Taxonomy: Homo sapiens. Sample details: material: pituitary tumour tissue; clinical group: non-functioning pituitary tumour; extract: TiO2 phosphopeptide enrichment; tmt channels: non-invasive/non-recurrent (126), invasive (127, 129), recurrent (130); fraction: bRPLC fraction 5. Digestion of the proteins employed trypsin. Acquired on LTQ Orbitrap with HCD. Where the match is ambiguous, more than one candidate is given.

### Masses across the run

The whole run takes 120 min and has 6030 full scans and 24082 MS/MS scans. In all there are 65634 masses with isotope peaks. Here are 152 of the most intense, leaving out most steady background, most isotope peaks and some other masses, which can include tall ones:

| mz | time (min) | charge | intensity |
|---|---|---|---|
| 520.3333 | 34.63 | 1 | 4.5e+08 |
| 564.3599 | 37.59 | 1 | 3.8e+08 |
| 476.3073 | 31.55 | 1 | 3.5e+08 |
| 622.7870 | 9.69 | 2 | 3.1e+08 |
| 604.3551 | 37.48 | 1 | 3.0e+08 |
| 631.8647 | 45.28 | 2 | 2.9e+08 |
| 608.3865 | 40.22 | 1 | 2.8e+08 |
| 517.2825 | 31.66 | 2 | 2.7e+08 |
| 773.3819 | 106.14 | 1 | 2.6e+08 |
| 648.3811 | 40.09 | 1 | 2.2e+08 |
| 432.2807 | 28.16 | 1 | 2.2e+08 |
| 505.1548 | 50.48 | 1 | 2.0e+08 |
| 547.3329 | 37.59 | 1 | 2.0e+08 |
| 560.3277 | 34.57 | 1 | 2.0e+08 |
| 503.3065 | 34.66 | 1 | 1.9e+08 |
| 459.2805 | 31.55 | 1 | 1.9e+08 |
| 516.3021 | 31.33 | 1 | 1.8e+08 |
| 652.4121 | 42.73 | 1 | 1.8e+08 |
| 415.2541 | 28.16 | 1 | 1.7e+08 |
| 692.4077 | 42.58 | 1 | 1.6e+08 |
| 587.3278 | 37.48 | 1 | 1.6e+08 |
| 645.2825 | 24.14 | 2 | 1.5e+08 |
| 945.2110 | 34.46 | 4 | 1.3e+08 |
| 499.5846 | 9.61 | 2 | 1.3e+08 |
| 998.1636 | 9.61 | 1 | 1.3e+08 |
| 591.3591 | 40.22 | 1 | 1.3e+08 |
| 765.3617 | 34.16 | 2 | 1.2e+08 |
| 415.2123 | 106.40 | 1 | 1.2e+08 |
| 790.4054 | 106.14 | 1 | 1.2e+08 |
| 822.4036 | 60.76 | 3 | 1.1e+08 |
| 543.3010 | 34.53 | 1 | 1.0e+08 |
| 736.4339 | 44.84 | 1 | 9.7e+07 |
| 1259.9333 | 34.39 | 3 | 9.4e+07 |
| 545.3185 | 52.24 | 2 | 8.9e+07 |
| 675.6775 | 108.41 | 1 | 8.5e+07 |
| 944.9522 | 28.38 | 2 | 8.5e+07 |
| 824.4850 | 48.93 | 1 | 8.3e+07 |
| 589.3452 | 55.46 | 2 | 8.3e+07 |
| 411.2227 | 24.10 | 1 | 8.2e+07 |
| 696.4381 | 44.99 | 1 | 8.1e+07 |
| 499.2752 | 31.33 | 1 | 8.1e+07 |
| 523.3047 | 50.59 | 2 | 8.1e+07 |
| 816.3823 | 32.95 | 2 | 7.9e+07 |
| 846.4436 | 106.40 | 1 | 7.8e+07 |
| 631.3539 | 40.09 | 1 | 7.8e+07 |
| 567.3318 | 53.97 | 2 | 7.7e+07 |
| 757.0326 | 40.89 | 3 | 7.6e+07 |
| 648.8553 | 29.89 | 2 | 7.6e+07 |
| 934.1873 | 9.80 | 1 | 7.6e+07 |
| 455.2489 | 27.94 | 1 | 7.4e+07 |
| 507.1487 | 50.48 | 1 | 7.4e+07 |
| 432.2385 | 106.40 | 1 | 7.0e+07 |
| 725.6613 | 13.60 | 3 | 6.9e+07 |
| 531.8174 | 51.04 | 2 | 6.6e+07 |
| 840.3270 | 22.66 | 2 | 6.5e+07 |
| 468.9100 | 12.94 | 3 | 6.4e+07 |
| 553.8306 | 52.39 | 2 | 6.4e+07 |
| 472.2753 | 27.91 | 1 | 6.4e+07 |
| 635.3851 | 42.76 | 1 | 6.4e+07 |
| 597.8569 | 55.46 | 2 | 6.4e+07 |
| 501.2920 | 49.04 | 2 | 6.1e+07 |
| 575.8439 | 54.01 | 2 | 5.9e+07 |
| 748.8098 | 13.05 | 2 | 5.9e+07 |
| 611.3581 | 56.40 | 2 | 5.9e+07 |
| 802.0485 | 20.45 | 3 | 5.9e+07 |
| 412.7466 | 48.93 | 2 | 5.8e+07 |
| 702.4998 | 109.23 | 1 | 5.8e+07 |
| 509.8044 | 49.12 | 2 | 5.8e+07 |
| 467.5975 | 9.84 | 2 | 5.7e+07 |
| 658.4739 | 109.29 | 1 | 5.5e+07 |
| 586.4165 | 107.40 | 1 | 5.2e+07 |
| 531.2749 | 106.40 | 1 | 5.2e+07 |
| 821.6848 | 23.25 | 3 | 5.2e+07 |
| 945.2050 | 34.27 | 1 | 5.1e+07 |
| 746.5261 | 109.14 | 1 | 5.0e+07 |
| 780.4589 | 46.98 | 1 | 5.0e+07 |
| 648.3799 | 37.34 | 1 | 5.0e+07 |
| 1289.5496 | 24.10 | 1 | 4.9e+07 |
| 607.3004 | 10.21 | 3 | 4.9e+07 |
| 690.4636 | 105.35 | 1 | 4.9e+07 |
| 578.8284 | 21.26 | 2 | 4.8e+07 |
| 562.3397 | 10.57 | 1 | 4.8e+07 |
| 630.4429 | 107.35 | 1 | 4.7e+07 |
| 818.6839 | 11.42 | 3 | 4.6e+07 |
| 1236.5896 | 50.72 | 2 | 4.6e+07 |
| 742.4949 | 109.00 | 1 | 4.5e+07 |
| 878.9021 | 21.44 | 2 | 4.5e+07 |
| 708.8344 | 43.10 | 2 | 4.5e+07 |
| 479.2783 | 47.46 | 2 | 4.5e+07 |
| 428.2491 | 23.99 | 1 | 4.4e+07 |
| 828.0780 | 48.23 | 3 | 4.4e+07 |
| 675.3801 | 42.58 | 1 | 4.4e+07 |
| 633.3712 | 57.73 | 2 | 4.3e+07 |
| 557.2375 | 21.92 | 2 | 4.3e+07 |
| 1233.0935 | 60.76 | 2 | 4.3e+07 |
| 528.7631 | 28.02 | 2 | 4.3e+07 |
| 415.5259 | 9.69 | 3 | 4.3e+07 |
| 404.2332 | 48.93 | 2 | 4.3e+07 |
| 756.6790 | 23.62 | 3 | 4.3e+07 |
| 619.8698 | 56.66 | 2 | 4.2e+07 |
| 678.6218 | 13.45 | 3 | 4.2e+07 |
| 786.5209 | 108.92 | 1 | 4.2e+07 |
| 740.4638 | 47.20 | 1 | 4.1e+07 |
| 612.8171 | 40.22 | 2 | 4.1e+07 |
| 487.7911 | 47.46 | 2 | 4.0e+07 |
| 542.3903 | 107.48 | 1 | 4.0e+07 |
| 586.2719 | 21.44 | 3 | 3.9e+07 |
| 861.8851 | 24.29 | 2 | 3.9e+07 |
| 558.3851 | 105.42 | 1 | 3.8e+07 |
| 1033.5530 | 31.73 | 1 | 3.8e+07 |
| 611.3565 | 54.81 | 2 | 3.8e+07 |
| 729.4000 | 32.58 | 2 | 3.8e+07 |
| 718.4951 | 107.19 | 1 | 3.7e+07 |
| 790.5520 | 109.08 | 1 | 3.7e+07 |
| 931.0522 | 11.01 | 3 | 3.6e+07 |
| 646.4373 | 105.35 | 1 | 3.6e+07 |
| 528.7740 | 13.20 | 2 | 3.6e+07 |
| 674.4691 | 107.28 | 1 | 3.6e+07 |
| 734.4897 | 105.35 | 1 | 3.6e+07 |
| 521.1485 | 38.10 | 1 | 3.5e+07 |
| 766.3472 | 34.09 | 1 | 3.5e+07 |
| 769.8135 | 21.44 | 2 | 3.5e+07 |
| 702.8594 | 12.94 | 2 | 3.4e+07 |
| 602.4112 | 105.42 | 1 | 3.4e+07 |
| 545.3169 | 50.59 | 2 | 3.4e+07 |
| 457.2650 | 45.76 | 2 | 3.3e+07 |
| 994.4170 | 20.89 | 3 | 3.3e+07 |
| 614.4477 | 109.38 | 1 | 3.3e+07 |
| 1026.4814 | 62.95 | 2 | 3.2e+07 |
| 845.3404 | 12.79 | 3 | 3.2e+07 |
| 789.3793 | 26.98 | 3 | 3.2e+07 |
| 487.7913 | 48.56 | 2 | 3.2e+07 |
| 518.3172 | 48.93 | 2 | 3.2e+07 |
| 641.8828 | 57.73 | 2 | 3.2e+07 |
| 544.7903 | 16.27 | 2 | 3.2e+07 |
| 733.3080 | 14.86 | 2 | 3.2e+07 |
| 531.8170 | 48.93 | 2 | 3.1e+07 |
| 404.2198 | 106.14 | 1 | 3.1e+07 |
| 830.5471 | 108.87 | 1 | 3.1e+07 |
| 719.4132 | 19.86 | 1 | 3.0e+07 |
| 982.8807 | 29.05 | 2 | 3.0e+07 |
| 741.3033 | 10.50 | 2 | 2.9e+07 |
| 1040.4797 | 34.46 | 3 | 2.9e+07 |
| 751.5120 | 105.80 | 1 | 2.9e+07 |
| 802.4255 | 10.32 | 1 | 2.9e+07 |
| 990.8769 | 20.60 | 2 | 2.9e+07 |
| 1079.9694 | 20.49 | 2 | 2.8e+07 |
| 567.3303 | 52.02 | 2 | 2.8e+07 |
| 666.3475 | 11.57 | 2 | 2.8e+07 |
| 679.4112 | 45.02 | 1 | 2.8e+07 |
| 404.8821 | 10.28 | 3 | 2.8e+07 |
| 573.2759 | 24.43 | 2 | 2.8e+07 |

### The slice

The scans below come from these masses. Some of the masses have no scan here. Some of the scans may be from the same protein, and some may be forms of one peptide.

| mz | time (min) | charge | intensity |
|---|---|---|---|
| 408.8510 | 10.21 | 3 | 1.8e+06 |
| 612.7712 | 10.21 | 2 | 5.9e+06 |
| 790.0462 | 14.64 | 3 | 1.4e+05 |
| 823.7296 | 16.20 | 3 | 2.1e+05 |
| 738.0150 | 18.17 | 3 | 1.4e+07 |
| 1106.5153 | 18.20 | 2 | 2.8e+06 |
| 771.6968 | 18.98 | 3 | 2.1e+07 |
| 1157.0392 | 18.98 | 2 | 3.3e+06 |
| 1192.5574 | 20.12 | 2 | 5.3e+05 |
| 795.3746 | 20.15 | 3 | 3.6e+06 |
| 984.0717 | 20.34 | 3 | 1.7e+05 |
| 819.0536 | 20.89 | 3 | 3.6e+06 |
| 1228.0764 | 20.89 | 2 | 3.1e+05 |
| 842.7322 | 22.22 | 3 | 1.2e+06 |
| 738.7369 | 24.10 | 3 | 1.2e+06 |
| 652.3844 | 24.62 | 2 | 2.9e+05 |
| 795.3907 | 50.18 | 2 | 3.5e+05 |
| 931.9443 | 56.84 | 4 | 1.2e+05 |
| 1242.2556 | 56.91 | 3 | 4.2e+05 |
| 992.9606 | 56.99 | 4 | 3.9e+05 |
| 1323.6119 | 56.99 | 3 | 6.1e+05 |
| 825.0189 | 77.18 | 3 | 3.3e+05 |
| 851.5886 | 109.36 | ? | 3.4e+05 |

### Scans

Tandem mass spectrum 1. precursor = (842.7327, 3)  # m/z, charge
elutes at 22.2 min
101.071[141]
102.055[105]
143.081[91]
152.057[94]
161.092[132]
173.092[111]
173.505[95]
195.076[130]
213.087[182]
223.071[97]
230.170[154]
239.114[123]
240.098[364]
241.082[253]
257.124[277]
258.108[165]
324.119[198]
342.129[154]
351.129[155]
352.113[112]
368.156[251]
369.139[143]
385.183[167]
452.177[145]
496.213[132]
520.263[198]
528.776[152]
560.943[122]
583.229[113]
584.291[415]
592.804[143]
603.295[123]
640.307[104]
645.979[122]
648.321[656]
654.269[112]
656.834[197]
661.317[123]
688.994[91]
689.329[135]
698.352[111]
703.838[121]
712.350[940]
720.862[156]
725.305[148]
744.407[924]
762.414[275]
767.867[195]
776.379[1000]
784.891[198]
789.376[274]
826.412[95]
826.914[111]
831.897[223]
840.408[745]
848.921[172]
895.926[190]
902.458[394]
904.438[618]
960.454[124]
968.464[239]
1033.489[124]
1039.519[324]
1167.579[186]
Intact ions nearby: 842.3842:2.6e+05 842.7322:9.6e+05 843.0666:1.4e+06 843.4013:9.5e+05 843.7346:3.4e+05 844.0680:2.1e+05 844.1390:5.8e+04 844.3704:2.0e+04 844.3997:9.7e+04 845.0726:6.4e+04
Proposed peptide: [+229.1629]-AAC[+57.0215]EQLHQQQQQQQEETAAA
Reliability: 99%
Also possible: -
Source protein: Transcriptional activator protein Pur-alpha (PURA, Q00577)
Ion assignments: 101.07: imm Q, 102.06: imm E, 143.08: y2-H2O, 161.09: y2, 173.09: internal TA, 230.17: tag ion, 240.10: internal EQ-H2O, 257.12: internal QQ, 258.11: internal EQ, 385.18: internal QQQ, 520.26: b7^2, 584.29: b8^2, 648.32: b9^2, 661.32: b4, 703.84: b10-NH3^2, 712.35: b10^2, 767.87: b11-NH3^2, 776.38: b11^2, 789.38: b5, 831.90: b12-NH3^2, 840.41: b12^2, 895.93: b13-NH3^2, 902.46: b6, 904.44: b13^2, 968.46: b14^2, 1039.52: b7, 1167.58: b8

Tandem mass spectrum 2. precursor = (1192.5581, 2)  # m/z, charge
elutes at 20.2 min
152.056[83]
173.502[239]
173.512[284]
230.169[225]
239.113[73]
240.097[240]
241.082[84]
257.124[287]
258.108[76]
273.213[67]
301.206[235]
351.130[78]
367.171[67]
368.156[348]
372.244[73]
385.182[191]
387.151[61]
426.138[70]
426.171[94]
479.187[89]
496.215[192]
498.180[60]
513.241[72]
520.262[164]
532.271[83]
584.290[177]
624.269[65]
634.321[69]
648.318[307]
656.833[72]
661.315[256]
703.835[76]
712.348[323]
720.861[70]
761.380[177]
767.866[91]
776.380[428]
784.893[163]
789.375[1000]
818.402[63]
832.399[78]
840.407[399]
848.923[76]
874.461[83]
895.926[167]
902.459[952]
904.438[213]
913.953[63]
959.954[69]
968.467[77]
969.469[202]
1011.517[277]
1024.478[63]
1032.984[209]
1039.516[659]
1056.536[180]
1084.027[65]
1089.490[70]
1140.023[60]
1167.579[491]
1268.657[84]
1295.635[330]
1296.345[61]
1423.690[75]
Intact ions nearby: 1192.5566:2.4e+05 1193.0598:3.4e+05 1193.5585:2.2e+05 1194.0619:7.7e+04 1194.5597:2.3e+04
Relative to scan 1, this peptide measures about 142.07 Da lighter. Shared peaks include that scan's b7, b8, b9^2, b10^2, b11^2, b12^2, b13^2 and b14^2.
Proposed peptide: [+229.1629]-AAC[+57.0215]EQLHQQQQQQQEETA
Reliability: 99%
Also possible: -
Source protein: Transcriptional activator protein Pur-alpha (PURA, Q00577)
Ion assignments: 230.17: tag ion, 240.10: internal EQ-H2O, 257.12: internal QQ, 258.11: internal EQ, 273.21: a1, 301.21: b1, 372.24: b2, 385.18: internal QQQ, 387.15: internal QEE, 513.24: internal QQQQ, 532.27: b3, 648.32: b9^2, 661.32: b4, 703.84: b10-NH3^2, 712.35: b10^2, 761.38: a5, 767.87: b11-NH3^2, 776.38: b11^2, 789.38: b5, 840.41: b12^2, 874.46: a6, 895.93: b13-NH3^2, 902.46: b6, 904.44: b13^2, 959.95: b14-NH3^2, 968.47: b14^2, 1011.52: a7, 1024.48: b15-NH3^2, 1032.98: b15^2, 1039.52: b7, 1167.58: b8, 1295.64: b9, 1423.69: b10

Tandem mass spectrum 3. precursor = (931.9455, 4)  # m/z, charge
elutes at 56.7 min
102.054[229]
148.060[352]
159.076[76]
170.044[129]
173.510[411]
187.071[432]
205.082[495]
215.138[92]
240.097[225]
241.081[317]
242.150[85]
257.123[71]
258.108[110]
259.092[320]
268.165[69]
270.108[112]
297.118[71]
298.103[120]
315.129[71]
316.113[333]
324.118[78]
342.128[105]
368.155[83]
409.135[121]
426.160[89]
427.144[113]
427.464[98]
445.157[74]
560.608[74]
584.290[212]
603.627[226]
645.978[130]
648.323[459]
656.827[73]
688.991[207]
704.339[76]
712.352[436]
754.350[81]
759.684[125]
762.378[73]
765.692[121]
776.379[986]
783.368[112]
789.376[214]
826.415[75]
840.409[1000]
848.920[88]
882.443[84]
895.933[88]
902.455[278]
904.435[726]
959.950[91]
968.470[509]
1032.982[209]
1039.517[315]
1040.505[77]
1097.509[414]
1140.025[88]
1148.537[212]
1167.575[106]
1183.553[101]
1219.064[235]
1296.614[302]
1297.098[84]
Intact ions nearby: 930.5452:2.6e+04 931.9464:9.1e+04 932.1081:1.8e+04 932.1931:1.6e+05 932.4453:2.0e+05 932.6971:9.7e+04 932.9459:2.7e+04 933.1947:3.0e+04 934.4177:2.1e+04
Against scan 1, the neutral mass is about 1198.58 Da heavier. The peaks in common include that scan's b8, b8^2, b9^2, b10^2, b11^2, b12^2, b13^2 and b14^2.
Proposed peptide: [+229.1629]-AAC[+57.0215]EQLHQQQQQQQEETAAATLLLQGEEEGE
Reliability: 99%
Also possible: -
Source protein: Transcriptional activator protein Pur-alpha (PURA, Q00577)
Ion assignments: 102.05: imm E, 148.06: y1, 187.07: y2-H2O, 205.08: y2, 215.14: internal TL, 240.10: internal EQ-H2O, 241.08: internal EE-H2O, 242.15: internal QL, 257.12: internal QQ, 258.11: internal EQ, 259.09: internal EE, 297.12: internal QGE-H2O, 315.13: internal QGE, 316.11: y3-H2O, 445.16: y4-H2O, 584.29: b8^2, 648.32: b9^2, 712.35: b10^2, 776.38: b11^2, 789.38: b5, 840.41: b12^2, 895.93: b13-NH3^2, 902.46: b6, 904.44: b13^2, 959.95: b14-NH3^2, 968.47: b14^2, 1032.98: b15^2, 1039.52: b7, 1097.51: b16^2, 1167.58: b8, 1183.55: b18^2, 1219.06: b19^2, 1296.61: b21-NH3^2

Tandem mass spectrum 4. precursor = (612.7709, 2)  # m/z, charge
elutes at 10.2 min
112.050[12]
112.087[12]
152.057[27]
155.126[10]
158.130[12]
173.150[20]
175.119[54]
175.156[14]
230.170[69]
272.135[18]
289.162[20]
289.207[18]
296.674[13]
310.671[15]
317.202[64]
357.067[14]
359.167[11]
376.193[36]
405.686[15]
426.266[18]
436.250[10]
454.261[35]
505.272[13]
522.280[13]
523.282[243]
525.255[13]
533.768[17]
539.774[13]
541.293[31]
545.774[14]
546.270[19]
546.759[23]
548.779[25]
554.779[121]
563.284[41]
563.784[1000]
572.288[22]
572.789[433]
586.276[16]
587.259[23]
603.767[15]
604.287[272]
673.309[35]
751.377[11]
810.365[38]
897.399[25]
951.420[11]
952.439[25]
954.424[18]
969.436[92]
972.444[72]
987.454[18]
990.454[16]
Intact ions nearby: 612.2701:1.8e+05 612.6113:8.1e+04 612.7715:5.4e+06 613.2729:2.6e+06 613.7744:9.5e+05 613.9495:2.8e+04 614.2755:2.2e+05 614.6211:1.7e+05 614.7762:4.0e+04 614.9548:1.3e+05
Proposed peptide: [+229.1629]-SHS[+79.9663]PMSNR
Reliability: 99%
Also possible: -
Source protein: Transformer-2 protein homolog alpha (TRA2A, Q13595)
Ion assignments: 112.09: imm R-NH3, 175.12: y1, 230.17: tag ion, 272.14: y2-NH3, 289.16: y2, 289.21: a1, 310.67: b4-H3PO4^2, 317.20: b1, 359.17: y3-NH3, 376.19: y3, 405.69: y7-H3PO4^2, 426.27: a2, 436.25: b2-H2O, 454.26: b2, 523.28: b3-H3PO4, 563.78: precursor-H3PO4^2, 586.28: y5-H2O, 587.26: y5-NH3, 603.77: precursor-H2O^2, 604.29: y5, 673.31: y6-H3PO4, 751.38: b5-H3PO4, 810.37: y7-H3PO4

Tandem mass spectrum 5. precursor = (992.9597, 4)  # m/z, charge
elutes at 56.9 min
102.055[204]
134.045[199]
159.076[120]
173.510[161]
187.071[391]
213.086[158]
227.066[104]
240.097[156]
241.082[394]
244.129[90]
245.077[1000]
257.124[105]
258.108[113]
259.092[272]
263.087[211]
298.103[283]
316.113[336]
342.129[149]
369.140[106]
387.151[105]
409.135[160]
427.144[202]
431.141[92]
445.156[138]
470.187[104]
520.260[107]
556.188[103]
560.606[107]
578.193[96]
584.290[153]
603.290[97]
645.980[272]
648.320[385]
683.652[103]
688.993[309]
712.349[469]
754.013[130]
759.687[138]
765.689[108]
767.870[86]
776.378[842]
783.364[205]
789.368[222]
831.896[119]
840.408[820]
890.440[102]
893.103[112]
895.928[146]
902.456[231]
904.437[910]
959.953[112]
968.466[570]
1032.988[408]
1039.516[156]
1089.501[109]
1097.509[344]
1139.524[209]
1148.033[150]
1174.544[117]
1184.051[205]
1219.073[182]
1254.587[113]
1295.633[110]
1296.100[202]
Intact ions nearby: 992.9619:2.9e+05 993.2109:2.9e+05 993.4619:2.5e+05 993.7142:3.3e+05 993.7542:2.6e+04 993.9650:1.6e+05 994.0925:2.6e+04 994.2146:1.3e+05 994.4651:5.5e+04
Compared with scan 3, this peptide measures about 244.06 Da heavier. Recurring here: that scan's b10^2, b11^2, b12^2, b13^2, b14^2, b15^2, b16^2 and b19^2.
Proposed peptide: [+229.1629]-AAC[+57.0215]EQLHQQQQQQQEETAAATLLLQGEEEGEED
Reliability: 99%
Also possible: -
Source protein: Transcriptional activator protein Pur-alpha (PURA, Q00577)
Ion assignments: 102.06: imm E, 134.05: y1, 159.08: internal GE-CO, 187.07: internal GE, 240.10: internal EQ-H2O, 241.08: internal EE-H2O, 244.13: internal TAA, 245.08: y2-H2O, 257.12: internal QQ, 258.11: internal EQ, 259.09: internal EE, 263.09: y2, 298.10: internal GEE-H2O, 316.11: internal GEE, 369.14: internal QEE-H2O, 387.15: internal QEE, 431.14: y4-H2O, 445.16: internal GEEE, 520.26: b7^2, 578.19: y5, 584.29: b8^2, 648.32: b9^2, 712.35: b10^2, 767.87: b11-NH3^2, 776.38: b11^2, 789.37: b5, 831.90: b12-NH3^2, 840.41: b12^2, 895.93: b13-NH3^2, 902.46: b6, 904.44: b13^2, 959.95: b14-NH3^2, 968.47: b14^2, 1032.99: b15^2, 1039.52: b7, 1097.51: b16^2, 1139.52: b17-NH3^2, 1148.03: b17^2, 1174.54: b18-H2O^2, 1219.07: b19^2, 1254.59: b20^2, 1295.63: b9, 1296.10: b21-H2O^2

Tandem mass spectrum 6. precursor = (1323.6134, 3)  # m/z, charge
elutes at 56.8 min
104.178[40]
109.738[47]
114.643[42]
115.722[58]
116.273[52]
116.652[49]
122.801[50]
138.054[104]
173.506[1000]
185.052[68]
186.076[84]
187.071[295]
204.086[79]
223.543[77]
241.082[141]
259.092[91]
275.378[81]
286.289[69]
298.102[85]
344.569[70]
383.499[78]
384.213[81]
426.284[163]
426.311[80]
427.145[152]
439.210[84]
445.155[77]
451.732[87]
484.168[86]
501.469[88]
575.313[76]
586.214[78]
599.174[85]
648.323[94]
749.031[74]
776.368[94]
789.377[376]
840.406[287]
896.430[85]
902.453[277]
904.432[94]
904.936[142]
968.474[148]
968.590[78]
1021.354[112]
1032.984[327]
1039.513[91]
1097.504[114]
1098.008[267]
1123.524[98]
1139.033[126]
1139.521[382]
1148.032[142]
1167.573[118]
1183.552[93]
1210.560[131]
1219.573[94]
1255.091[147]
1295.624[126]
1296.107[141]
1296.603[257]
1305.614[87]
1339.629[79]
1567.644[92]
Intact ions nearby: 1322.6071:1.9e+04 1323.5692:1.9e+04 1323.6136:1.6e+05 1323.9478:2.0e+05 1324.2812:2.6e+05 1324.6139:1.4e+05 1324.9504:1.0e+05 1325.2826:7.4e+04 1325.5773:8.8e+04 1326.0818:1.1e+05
Same neutral mass as scan 5, at another charge and at about the same time. Shared peaks include that scan's b9^2, b11^2, b12^2, b13^2, b14^2, b15^2, b16^2 and b17^2.
Proposed peptide: [+229.1629]-AAC[+57.0215]EQLHQQQQQQQEETAAATLLLQGEEEGEED
Reliability: 90%
Also possible: -
Source protein: Transcriptional activator protein Pur-alpha (PURA, Q00577)
Ion assignments: 187.07: internal GE, 241.08: internal EE-H2O, 259.09: internal EE, 445.16: internal GEEE, 648.32: b9^2, 776.37: b11^2, 789.38: b5, 840.41: b12^2, 902.45: b6, 904.43: b13^2, 904.94: b13^2 M+1, 968.47: b14^2, 1021.35: y9, 1032.98: b15^2, 1039.51: b7, 1097.50: b16^2, 1098.01: b16^2 M+1, 1139.03: b17-H2O^2, 1139.52: b17-NH3^2, 1148.03: b17^2, 1167.57: b8, 1183.55: b18^2, 1210.56: b19-NH3^2, 1295.62: b9, 1296.11: b21-H2O^2, 1296.60: b21-NH3^2

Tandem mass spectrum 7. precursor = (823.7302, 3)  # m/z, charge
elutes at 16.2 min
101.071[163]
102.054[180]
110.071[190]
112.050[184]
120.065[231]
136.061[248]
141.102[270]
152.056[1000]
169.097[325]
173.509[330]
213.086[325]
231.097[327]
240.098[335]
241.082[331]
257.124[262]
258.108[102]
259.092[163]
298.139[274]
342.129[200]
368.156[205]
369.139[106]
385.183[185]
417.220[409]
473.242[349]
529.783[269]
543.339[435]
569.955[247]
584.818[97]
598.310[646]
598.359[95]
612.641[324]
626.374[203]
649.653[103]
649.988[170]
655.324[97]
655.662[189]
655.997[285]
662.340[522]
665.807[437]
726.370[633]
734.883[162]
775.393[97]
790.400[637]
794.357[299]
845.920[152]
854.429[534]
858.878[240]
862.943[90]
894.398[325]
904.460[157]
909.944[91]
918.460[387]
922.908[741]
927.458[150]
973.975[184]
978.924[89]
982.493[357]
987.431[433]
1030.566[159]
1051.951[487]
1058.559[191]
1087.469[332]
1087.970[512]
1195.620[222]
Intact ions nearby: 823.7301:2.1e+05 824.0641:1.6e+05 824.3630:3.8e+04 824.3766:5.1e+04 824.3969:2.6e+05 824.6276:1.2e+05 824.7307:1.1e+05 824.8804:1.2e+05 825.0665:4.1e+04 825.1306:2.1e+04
Proposed peptide: [+229.1629]-RAAC[+57.0215]EQLHQQQQQQQEET
Reliability: 99%
Also possible: -
Source protein: Transcriptional activator protein Pur-alpha (PURA, Q00577)
Ion assignments: 101.07: imm Q, 102.05: y1-H2O, 110.07: imm H, 120.07: y1, 231.10: y2-H2O, 385.18: internal QQQ, 473.24: b6^2, 529.78: b7^2, 598.31: b8^2, 662.34: b9^2, 726.37: b10^2, 790.40: b11^2, 845.92: b12-NH3^2, 854.43: b12^2, 909.94: b13-NH3^2, 918.46: b13^2, 927.46: b6-H2O, 973.98: b14-NH3^2, 982.49: b14^2, 1030.57: a7, 1058.56: b7, 1195.62: b8

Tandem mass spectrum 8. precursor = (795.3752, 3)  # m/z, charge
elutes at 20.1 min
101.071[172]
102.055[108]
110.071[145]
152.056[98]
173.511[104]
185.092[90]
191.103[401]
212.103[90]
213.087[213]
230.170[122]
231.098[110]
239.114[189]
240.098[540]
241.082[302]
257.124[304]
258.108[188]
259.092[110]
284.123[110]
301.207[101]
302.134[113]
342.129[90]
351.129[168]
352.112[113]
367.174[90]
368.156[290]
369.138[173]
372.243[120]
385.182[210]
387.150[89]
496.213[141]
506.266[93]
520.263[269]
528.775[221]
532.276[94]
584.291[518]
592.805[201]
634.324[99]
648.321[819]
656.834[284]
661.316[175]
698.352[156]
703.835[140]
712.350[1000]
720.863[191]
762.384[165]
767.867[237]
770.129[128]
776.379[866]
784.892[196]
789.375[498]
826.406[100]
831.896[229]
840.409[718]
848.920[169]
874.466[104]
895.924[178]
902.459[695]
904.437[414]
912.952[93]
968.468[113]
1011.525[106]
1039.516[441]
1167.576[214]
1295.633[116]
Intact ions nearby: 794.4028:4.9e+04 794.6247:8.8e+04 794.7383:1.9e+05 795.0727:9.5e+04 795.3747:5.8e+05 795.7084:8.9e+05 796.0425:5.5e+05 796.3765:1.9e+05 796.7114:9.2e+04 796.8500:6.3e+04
The same neutral mass as scan 2, at another charge and at about the same time. Shared peaks include that scan's b8, b9, b9^2, b10^2, b11^2, b12^2, b13^2 and b14^2.
Proposed peptide: [+229.1629]-AAC[+57.0215]EQLHQQQQQQQEETA
Reliability: 99%
Also possible: -
Source protein: Transcriptional activator protein Pur-alpha (PURA, Q00577)
Ion assignments: 101.07: imm Q, 102.06: imm E, 110.07: imm H, 191.10: y2, 213.09: internal ET-H2O, 230.17: tag ion, 231.10: internal ET, 240.10: internal EQ-H2O, 241.08: internal EE-H2O, 257.12: internal QQ, 258.11: internal EQ, 259.09: internal EE, 301.21: b1, 302.13: y3-H2O, 369.14: internal QEE-H2O, 372.24: b2, 385.18: internal QQQ, 387.15: internal QEE, 520.26: b7^2, 532.28: b3, 584.29: b8^2, 648.32: b9^2, 661.32: b4, 703.84: b10-NH3^2, 712.35: b10^2, 767.87: b11-NH3^2, 776.38: b11^2, 789.38: b5, 831.90: b12-NH3^2, 840.41: b12^2, 874.47: a6, 895.92: b13-NH3^2, 902.46: b6, 904.44: b13^2, 968.47: b14^2, 1011.53: a7, 1039.52: b7, 1167.58: b8, 1295.63: b9

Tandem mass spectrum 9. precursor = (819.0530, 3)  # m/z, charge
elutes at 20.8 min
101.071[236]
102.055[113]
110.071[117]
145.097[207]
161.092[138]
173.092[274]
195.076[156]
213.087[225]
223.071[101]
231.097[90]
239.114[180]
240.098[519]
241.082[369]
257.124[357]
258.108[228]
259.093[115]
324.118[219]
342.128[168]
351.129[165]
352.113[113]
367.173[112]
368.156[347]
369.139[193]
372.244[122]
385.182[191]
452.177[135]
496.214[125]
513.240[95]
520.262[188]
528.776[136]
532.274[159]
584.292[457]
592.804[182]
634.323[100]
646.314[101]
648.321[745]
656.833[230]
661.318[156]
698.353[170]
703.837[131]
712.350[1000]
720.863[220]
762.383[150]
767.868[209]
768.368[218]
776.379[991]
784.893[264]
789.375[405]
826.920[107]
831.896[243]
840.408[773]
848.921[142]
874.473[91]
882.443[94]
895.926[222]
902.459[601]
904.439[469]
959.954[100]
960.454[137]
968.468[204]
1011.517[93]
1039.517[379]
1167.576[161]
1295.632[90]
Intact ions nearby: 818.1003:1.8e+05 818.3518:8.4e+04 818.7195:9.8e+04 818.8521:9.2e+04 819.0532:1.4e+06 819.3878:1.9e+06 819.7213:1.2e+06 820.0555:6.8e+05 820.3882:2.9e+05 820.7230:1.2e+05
Relative to scan 8, this peptide measures about 71.03 Da heavier. The peaks in common include scan 8's b8^2, b9, b9^2, b10^2, b11^2, b12^2, b13^2 and b14^2.
Proposed peptide: [+229.1629]-AAC[+57.0215]EQLHQQQQQQQEETAA
Reliability: 99%
Also possible: -
Source protein: Transcriptional activator protein Pur-alpha (PURA, Q00577)
Ion assignments: 101.07: imm Q, 102.06: imm E, 110.07: imm H, 145.10: internal TA-CO, 161.09: y2, 173.09: internal TA, 213.09: internal ET-H2O, 231.10: internal ET, 240.10: internal EQ-H2O, 241.08: internal EE-H2O, 257.12: internal QQ, 258.11: internal EQ, 259.09: internal EE, 372.24: b2, 385.18: internal QQQ, 513.24: internal QQQQ, 520.26: b7^2, 532.27: b3, 584.29: b8^2, 648.32: b9^2, 661.32: b4, 703.84: b10-NH3^2, 712.35: b10^2, 767.87: b11-NH3^2, 768.37: b11-NH3^2 M+1, 776.38: b11^2, 789.38: b5, 831.90: b12-NH3^2, 840.41: b12^2, 895.93: b13-NH3^2, 902.46: b6, 904.44: b13^2, 959.95: b14-NH3^2, 960.45: b14-NH3^2 M+1, 968.47: b14^2, 1011.52: a7, 1039.52: b7, 1167.58: b8, 1295.63: b9

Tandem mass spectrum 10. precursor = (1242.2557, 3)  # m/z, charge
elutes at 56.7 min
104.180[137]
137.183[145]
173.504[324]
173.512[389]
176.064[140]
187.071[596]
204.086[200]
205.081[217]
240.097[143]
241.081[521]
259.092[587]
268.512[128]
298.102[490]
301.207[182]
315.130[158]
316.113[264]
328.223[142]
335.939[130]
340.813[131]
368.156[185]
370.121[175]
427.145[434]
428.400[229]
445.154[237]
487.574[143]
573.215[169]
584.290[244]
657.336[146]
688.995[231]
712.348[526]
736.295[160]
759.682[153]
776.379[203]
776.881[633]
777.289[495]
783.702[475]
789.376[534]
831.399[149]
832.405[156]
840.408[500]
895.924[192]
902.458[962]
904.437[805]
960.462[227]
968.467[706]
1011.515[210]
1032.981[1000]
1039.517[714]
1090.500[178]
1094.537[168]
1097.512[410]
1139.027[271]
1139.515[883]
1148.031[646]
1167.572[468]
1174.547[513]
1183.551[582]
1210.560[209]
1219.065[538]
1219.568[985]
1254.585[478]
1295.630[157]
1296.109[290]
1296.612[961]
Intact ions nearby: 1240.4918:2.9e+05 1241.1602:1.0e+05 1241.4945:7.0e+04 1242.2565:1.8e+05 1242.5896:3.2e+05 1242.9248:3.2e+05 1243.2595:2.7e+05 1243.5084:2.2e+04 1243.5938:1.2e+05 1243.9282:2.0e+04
The same neutral mass as scan 3, at another charge and at about the same time. Shared peaks include scan 3's b12^2, b13^2, b14^2, b15^2, b16^2, b18^2, b19^2 and y2.
Proposed peptide: [+229.1629]-AAC[+57.0215]EQLHQQQQQQQEETAAATLLLQGEEEGE
Reliability: 99%
Also possible: -
Source protein: Transcriptional activator protein Pur-alpha (PURA, Q00577)
Ion assignments: 187.07: y2-H2O, 205.08: y2, 241.08: internal EE-H2O, 259.09: internal EE, 301.21: b1, 315.13: internal QGE, 316.11: y3-H2O, 328.22: internal TLL, 445.15: y4-H2O, 584.29: b8^2, 712.35: b10^2, 776.38: b11^2, 777.29: y7, 789.38: b5, 831.40: b12-H2O^2, 840.41: b12^2, 895.92: b13-NH3^2, 902.46: b6, 904.44: b13^2, 968.47: b14^2, 1011.52: a7, 1032.98: b15^2, 1039.52: b7, 1097.51: b16^2, 1139.03: b17-H2O^2, 1139.52: b17-NH3^2, 1148.03: b17^2, 1167.57: b8, 1174.55: b18-H2O^2, 1183.55: b18^2, 1210.56: b19-NH3^2, 1219.07: b19^2, 1219.57: b19^2 M+1, 1254.59: b20^2, 1295.63: b9, 1296.11: b21-H2O^2

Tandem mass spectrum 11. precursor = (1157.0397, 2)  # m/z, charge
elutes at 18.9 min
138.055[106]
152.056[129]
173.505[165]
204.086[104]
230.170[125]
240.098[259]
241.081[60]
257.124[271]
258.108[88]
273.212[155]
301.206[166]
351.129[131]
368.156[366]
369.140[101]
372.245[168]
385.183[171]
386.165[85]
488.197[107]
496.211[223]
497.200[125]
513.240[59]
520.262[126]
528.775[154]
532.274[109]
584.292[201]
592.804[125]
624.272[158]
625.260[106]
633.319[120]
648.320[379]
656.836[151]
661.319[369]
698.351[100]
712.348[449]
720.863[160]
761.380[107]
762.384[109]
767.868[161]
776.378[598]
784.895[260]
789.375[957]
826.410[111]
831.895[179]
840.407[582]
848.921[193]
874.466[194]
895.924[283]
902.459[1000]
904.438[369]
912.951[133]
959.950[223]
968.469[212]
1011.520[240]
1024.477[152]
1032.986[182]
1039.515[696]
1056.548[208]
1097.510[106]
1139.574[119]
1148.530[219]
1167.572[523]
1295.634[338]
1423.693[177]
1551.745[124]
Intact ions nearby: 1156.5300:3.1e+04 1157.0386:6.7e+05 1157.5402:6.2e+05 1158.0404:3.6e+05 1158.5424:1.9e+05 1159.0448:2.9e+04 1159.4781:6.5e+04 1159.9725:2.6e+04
Compared with scan 2, this peptide measures about 71.04 Da lighter. Recurring here: scan 2's b9^2, b10, b10^2, b11^2, b12^2, b13^2, b14^2 and b15^2.
Proposed peptide: [+229.1629]-AAC[+57.0215]EQLHQQQQQQQEET
Reliability: 99%
Also possible: -
Source protein: Transcriptional activator protein Pur-alpha (PURA, Q00577)
Ion assignments: 230.17: tag ion, 240.10: internal EQ-H2O, 257.12: internal QQ, 258.11: internal EQ, 273.21: a1, 301.21: b1, 368.16: internal QQE-H2O, 372.25: b2, 385.18: internal QQQ, 386.17: internal QQE, 488.20: y4-H2O, 513.24: internal QQQQ, 532.27: b3, 584.29: b8^2, 633.32: a4, 648.32: b9^2, 661.32: b4, 712.35: b10^2, 761.38: a5, 767.87: b11-NH3^2, 776.38: b11^2, 789.38: b5, 831.90: b12-NH3^2, 840.41: b12^2, 874.47: a6, 895.92: b13-NH3^2, 902.46: b6, 904.44: b13^2, 959.95: b14-NH3^2, 968.47: b14^2, 1011.52: a7, 1024.48: b15-NH3^2, 1032.99: b15^2, 1039.52: b7, 1097.51: b16^2, 1139.57: a8, 1148.53: precursor-NH3^2, 1167.57: b8, 1295.63: b9, 1423.69: b10, 1551.75: b11

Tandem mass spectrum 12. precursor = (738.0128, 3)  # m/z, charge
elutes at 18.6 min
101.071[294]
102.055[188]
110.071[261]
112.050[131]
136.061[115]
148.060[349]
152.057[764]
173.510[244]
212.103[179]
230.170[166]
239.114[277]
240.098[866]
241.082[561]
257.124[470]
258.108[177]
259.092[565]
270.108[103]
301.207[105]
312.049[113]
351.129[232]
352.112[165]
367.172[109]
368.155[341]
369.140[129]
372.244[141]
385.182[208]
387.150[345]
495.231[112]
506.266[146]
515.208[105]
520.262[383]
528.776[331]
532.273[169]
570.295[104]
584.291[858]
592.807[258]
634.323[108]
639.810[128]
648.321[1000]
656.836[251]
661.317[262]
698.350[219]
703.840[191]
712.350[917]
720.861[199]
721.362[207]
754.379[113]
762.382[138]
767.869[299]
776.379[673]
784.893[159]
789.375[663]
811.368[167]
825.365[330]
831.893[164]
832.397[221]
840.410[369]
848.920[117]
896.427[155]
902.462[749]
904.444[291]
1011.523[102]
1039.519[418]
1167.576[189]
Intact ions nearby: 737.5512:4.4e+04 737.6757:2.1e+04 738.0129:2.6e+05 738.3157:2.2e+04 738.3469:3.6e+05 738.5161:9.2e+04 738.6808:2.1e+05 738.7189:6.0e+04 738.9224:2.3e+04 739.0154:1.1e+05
Compared with scan 11, this peptide measures about 101.05 Da lighter. Recurring here: that scan's b7, b8, b8^2, b9^2, b10^2, b11^2, b12^2 and b13^2.
Proposed peptide: [+229.1629]-AAC[+57.0215]EQLHQQQQQQQEE
Reliability: 99%
Also possible: -
Source protein: Transcriptional activator protein Pur-alpha (PURA, Q00577)
Ion assignments: 101.07: imm Q, 102.06: imm E, 110.07: imm H, 148.06: y1, 230.17: tag ion, 240.10: internal EQ-H2O, 257.12: internal QQ, 258.11: internal EQ, 259.09: y2-H2O, 301.21: b1, 372.24: b2, 385.18: internal QQQ, 387.15: y3-H2O, 515.21: y4-H2O, 520.26: b7^2, 532.27: b3, 584.29: b8^2, 639.81: b9-NH3^2, 648.32: b9^2, 661.32: b4, 703.84: b10-NH3^2, 712.35: b10^2, 767.87: b11-NH3^2, 776.38: b11^2, 789.38: b5, 831.89: b12-NH3^2, 832.40: b12-NH3^2 M+1, 840.41: b12^2, 902.46: b6, 904.44: b13^2, 1011.52: a7, 1039.52: b7, 1167.58: b8

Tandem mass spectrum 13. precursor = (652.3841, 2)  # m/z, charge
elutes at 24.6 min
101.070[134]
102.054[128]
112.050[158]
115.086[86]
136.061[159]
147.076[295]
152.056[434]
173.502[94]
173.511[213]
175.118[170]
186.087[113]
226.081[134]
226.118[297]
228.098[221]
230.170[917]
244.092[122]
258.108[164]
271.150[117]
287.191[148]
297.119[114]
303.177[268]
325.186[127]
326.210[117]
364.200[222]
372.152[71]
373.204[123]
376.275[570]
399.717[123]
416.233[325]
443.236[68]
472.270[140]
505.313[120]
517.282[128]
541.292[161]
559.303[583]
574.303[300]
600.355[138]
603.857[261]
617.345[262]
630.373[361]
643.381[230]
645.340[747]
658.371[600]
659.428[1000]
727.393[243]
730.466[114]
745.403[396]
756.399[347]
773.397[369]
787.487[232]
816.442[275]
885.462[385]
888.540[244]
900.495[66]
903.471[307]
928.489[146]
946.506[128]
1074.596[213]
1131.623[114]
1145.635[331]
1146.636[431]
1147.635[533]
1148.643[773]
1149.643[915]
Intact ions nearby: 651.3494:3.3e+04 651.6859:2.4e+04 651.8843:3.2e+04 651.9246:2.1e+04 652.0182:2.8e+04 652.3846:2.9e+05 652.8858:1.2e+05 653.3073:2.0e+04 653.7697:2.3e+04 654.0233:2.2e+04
Proposed peptide: [+229.1629]-GETGAP[+15.9949]GLK[+229.1629]
Reliability: 70%
Also possible: -
Source protein: Collagen alpha-1(III) chain (COL3A1, P02461), if the peptide is right
Ion assignments: 102.05: imm E, 230.17: tag ion, 287.19: b1, 376.28: y1, 416.23: b2, 517.28: b3, 574.30: b4, 617.35: a5, 643.38: precursor-H2O^2, 645.34: b5, 659.43: y4, 730.47: y5, 787.49: y6, 888.54: y7, 900.50: a8, 928.49: b8

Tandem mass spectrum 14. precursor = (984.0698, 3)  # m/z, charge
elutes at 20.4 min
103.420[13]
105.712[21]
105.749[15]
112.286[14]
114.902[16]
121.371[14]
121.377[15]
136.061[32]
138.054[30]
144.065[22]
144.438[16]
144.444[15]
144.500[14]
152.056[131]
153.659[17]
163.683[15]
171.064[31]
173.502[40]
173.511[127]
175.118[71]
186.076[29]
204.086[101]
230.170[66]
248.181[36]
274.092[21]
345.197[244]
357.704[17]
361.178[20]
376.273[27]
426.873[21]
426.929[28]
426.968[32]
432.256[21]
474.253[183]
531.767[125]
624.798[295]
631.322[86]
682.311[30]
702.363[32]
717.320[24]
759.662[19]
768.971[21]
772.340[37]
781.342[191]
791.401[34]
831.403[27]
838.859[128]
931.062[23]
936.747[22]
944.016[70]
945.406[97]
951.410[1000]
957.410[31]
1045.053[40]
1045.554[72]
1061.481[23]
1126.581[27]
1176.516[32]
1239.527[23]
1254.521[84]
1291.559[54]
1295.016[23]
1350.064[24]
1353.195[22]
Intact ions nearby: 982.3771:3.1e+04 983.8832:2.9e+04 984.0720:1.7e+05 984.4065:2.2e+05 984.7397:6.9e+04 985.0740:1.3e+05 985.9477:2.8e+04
Proposed peptide: [+229.1629]-N[+0.9840]NT[+79.9663]AAETEDDESDGEDRGGGTSGSLR
Reliability: 65%
Also possible: [+229.1629]-NNTAAETEDDES[+79.9663]DGEDRGGGTSGSLR as its M+1 isotope, probability 10%
Source protein: Nipped-B-like protein (NIPBL, Q6KC79), if the peptide is right
Ion assignments, taking the likeliest candidate: 175.12: y1, 230.17: tag ion, 345.20: b1, 432.26: y4, 474.25: y10^2, 531.77: y11^2, 624.80: y13^2, 682.31: y14^2, 717.32: y15-NH3^2, 781.34: y16-H2O^2, 791.40: y9, 838.86: y17-H2O^2, 951.41: precursor-H3PO4^3, 1254.52: y25-H3PO4^2

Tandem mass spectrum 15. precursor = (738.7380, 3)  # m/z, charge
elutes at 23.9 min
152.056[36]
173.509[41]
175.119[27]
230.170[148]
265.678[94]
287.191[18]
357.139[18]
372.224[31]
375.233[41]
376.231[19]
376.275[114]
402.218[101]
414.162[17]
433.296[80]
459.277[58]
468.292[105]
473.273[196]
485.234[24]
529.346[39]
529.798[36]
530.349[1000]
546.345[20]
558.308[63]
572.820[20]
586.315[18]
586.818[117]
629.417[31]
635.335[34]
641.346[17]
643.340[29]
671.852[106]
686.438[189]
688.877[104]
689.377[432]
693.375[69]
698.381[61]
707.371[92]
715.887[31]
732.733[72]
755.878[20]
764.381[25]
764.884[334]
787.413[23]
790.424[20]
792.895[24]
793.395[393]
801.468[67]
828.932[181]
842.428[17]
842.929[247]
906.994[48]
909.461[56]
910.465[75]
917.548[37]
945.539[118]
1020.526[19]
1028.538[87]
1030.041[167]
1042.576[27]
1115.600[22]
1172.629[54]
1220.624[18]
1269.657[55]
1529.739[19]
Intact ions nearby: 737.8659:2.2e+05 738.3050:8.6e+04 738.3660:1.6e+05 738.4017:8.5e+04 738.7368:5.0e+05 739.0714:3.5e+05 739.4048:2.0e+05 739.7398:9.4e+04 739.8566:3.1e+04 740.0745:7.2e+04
Proposed peptide: [+229.1629]-GDK[+229.1629]GEP[+15.9949]GGP[+15.9949]GADGVPGK[+229.1629]
Reliability: 90%
Also possible: -
Source protein: Collagen alpha-1(III) chain (COL3A1, P02461)
Ion assignments: 230.17: tag ion, 265.68: y3^2, 287.19: b1, 357.14: internal GEP[+15.9949]G, 376.28: y1, 402.22: b2, 414.16: internal P[+15.9949]GADG, 433.30: y2, 473.27: b5^2, 529.80: b6^2, 530.35: y3, 558.31: b7^2, 586.82: b8^2, 629.42: y4, 635.34: y12^2, 643.34: b9^2, 671.85: b10^2, 686.44: y5, 707.37: b11^2, 732.73: precursor-H2O^3, 755.88: b12-H2O^2, 764.88: b12^2, 793.40: b13^2, 801.47: y6, 842.93: b14^2, 906.99: y15^2, 917.55: a5, 945.54: b5, 1042.58: y9, 1115.60: b7, 1172.63: b8, 1269.66: y12

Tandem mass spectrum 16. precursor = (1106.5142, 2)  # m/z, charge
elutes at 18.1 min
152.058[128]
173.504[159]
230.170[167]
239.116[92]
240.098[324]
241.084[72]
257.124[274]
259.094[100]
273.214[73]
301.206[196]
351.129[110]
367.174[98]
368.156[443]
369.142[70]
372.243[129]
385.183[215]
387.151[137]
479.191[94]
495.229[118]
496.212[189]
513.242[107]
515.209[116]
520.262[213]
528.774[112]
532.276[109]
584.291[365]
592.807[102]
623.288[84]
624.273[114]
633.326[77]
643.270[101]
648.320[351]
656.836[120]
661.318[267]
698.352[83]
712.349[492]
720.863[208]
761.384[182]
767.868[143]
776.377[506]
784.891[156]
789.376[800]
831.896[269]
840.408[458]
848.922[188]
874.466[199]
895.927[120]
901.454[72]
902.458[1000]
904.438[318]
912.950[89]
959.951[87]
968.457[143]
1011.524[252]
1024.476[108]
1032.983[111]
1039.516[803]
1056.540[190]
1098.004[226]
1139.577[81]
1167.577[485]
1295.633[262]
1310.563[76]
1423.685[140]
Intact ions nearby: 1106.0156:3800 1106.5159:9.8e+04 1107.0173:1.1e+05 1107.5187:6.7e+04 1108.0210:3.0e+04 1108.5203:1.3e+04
Same neutral mass as scan 12, in a different charge state. Shared peaks include scan 12's b7, b8, b8^2, b9^2, b10^2, b11^2, b12^2 and b13^2.
Proposed peptide: [+229.1629]-AAC[+57.0215]EQLHQQQQQQQEE
Reliability: 99%
Also possible: -
Source protein: Transcriptional activator protein Pur-alpha (PURA, Q00577)
Ion assignments: 230.17: tag ion, 257.12: internal QQ, 259.09: y2-H2O, 273.21: a1, 301.21: b1, 372.24: b2, 385.18: internal QQQ, 387.15: y3-H2O, 513.24: internal QQQQ, 515.21: y4-H2O, 532.28: b3, 584.29: b8^2, 643.27: y5-H2O, 648.32: b9^2, 661.32: b4, 712.35: b10^2, 761.38: a5, 767.87: b11-NH3^2, 776.38: b11^2, 789.38: b5, 831.90: b12-NH3^2, 840.41: b12^2, 874.47: a6, 895.93: b13-NH3^2, 902.46: b6, 904.44: b13^2, 959.95: b14-NH3^2, 968.46: b14^2, 1011.52: a7, 1024.48: b15-NH3^2, 1032.98: b15^2, 1039.52: b7, 1098.00: precursor-NH3^2, 1139.58: a8, 1167.58: b8, 1295.63: b9, 1310.56: y10, 1423.69: b10

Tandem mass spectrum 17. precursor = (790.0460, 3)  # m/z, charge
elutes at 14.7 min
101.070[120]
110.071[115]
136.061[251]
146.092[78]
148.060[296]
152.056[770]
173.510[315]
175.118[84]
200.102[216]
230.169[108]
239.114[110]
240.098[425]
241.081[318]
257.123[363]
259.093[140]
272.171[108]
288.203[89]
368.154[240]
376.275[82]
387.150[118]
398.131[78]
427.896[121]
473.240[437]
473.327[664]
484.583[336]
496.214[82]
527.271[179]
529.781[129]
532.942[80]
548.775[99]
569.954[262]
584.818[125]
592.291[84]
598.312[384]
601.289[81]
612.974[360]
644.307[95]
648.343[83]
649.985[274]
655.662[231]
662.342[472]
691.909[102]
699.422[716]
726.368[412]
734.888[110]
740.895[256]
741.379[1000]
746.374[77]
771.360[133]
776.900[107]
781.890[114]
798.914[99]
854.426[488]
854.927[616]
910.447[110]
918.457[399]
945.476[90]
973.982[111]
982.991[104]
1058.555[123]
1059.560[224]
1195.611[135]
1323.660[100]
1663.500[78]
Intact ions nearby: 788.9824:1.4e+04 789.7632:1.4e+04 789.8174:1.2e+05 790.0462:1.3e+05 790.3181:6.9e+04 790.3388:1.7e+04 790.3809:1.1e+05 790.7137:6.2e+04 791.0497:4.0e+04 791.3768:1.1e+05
Against scan 7, this peptide measures about 101.05 Da lighter. The peaks in common include scan 7's b7, b7^2, b8, b8^2, b9^2, b10^2, b12^2 and b13^2.
Proposed peptide: [+229.1629]-RAAC[+57.0215]EQLHQQQQQQQEE
Reliability: 99%
Also possible: -
Source protein: Transcriptional activator protein Pur-alpha (PURA, Q00577)
Ion assignments: 101.07: imm Q, 110.07: imm H, 148.06: y1, 230.17: tag ion, 259.09: y2-H2O, 387.15: y3-H2O, 473.24: b6^2, 529.78: b7^2, 598.31: b8^2, 662.34: b9^2, 726.37: b10^2, 781.89: b11-NH3^2, 854.43: b12^2, 854.93: b12^2 M+1, 918.46: b13^2, 945.48: b6, 973.98: b14-NH3^2, 1058.56: b7, 1195.61: b8, 1323.66: b9

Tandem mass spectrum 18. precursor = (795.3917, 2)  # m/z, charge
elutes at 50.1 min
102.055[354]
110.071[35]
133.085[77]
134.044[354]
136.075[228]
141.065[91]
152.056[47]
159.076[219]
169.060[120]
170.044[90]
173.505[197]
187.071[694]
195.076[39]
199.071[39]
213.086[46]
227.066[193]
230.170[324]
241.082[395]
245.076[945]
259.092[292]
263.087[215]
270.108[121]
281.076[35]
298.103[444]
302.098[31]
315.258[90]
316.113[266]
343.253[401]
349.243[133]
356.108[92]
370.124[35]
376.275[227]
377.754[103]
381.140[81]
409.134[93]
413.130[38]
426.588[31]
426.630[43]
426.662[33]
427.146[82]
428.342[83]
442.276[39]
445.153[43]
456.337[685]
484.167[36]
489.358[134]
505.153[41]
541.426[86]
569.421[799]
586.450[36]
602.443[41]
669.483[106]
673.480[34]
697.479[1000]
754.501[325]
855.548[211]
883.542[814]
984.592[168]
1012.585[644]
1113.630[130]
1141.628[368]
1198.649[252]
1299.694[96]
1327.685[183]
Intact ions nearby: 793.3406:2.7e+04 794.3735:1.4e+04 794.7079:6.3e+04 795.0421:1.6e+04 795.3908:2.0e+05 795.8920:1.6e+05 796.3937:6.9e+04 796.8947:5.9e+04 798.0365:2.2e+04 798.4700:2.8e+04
Proposed peptide: [+229.1629]-LLLQGEEEGEED
Reliability: 99%
Also possible: -
Source protein: Transcriptional activator protein Pur-alpha (PURA, Q00577)
Ion assignments: 102.06: imm E, 134.04: y1, 159.08: internal GE-CO, 169.06: internal GE-H2O, 187.07: internal GE, 230.17: tag ion, 241.08: internal EE-H2O, 245.08: y2-H2O, 259.09: internal EE, 263.09: y2, 298.10: internal GEE-H2O, 315.26: a1, 316.11: internal GEE, 343.25: b1, 428.34: a2, 445.15: internal GEEE, 456.34: b2, 541.43: a3, 569.42: b3, 669.48: a4, 697.48: b4, 754.50: b5, 855.55: a6, 883.54: b6, 984.59: a7, 1012.59: b7, 1113.63: a8, 1141.63: b8, 1198.65: b9, 1299.69: a10, 1327.69: b10

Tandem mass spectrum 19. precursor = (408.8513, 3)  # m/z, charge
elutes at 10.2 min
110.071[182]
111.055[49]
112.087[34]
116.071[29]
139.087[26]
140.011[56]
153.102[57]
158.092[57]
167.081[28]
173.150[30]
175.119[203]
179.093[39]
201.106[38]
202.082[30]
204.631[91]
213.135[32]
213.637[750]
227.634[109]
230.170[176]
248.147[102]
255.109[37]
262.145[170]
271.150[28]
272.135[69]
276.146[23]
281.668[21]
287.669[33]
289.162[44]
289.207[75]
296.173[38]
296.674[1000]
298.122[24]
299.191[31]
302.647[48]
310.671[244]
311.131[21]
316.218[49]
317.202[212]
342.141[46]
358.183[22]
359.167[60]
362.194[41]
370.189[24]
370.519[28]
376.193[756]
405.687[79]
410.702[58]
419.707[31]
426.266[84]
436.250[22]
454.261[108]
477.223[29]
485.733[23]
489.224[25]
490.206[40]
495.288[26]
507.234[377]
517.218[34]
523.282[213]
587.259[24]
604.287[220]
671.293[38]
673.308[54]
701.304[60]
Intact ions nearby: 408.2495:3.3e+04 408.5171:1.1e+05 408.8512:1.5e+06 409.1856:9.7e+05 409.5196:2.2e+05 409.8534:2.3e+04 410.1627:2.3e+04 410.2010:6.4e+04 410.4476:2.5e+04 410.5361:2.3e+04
The same neutral mass as scan 4, at another charge and at about the same time. Shared peaks include that scan's b1, b2, y1, y2, y3 and y5.
Proposed peptide: [+229.1629]-SHS[+79.9663]PMSNR
Reliability: 99%
Also possible: -
Source protein: Transformer-2 protein homolog alpha (TRA2A, Q13595)
Ion assignments: 110.07: imm H, 112.09: imm R-NH3, 158.09: y1-NH3, 175.12: y1, 202.08: internal SN, 227.63: b2^2, 230.17: tag ion, 262.15: b3-H3PO4^2, 271.15: y2-H2O, 272.14: y2-NH3, 289.16: y2, 289.21: a1, 302.65: y5^2, 310.67: b4-H3PO4^2, 311.13: b3^2, 317.20: b1, 358.18: y3-H2O, 359.17: y3-NH3, 376.19: y3, 405.69: y7-H3PO4^2, 419.71: b6-H3PO4^2, 426.27: a2, 436.25: b2-H2O, 454.26: b2, 489.22: y4-H2O, 490.21: y4-NH3, 507.23: y4, 523.28: b3-H3PO4, 587.26: y5-NH3, 604.29: y5, 673.31: y6-H3PO4

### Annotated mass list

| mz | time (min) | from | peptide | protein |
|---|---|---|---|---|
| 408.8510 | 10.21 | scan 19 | [+229.1629]-SHS[+79.9663]PMSNR | TRA2A |
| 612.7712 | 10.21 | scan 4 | [+229.1629]-SHS[+79.9663]PMSNR | TRA2A |
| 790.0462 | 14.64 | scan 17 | [+229.1629]-RAAC[+57.0215]EQLHQQQQQQQEE | PURA |
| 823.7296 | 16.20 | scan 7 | [+229.1629]-RAAC[+57.0215]EQLHQQQQQQQEET | PURA |
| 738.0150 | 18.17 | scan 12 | [+229.1629]-AAC[+57.0215]EQLHQQQQQQQEE | PURA |
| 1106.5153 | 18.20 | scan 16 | [+229.1629]-AAC[+57.0215]EQLHQQQQQQQEE | PURA |
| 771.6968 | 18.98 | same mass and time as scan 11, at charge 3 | [+229.1629]-AAC[+57.0215]EQLHQQQQQQQEET | PURA |
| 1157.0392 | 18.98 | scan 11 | [+229.1629]-AAC[+57.0215]EQLHQQQQQQQEET | PURA |
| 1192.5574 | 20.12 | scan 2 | [+229.1629]-AAC[+57.0215]EQLHQQQQQQQEETA | PURA |
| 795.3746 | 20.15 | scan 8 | [+229.1629]-AAC[+57.0215]EQLHQQQQQQQEETA | PURA |
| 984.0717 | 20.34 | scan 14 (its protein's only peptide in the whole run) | [+229.1629]-N[+0.9840]NT[+79.9663]AAETEDDESDGEDRGGGTSGSLR (uncertain) | NIPBL, if the peptide is right (rests on one peptide) |
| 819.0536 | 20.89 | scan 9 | [+229.1629]-AAC[+57.0215]EQLHQQQQQQQEETAA | PURA |
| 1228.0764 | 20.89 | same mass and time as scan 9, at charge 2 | [+229.1629]-AAC[+57.0215]EQLHQQQQQQQEETAA | PURA |
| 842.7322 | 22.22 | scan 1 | [+229.1629]-AAC[+57.0215]EQLHQQQQQQQEETAAA | PURA |
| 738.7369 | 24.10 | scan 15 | [+229.1629]-GDK[+229.1629]GEP[+15.9949]GGP[+15.9949]GADGVPGK[+229.1629] | COL3A1 |
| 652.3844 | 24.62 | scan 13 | [+229.1629]-GETGAP[+15.9949]GLK[+229.1629] (uncertain) | COL3A1, if the peptide is right |
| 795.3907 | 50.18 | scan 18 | [+229.1629]-LLLQGEEEGEED | PURA |
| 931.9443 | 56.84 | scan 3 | [+229.1629]-AAC[+57.0215]EQLHQQQQQQQEETAAATLLLQGEEEGE | PURA |
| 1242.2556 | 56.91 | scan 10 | [+229.1629]-AAC[+57.0215]EQLHQQQQQQQEETAAATLLLQGEEEGE | PURA |
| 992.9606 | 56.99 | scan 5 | [+229.1629]-AAC[+57.0215]EQLHQQQQQQQEETAAATLLLQGEEEGEED | PURA |
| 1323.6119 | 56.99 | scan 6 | [+229.1629]-AAC[+57.0215]EQLHQQQQQQQEETAAATLLLQGEEEGEED | PURA |
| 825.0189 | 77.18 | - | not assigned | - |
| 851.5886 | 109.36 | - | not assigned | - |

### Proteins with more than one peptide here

- Scans 1, 2, 3, 5, 6, 7, 8, 9, 10, 11, 12, 16, 17 and 18: 10 peptides of Transcriptional activator protein Pur-alpha (PURA, Q00577). These scans cover residues 289-322 of its 322 residues.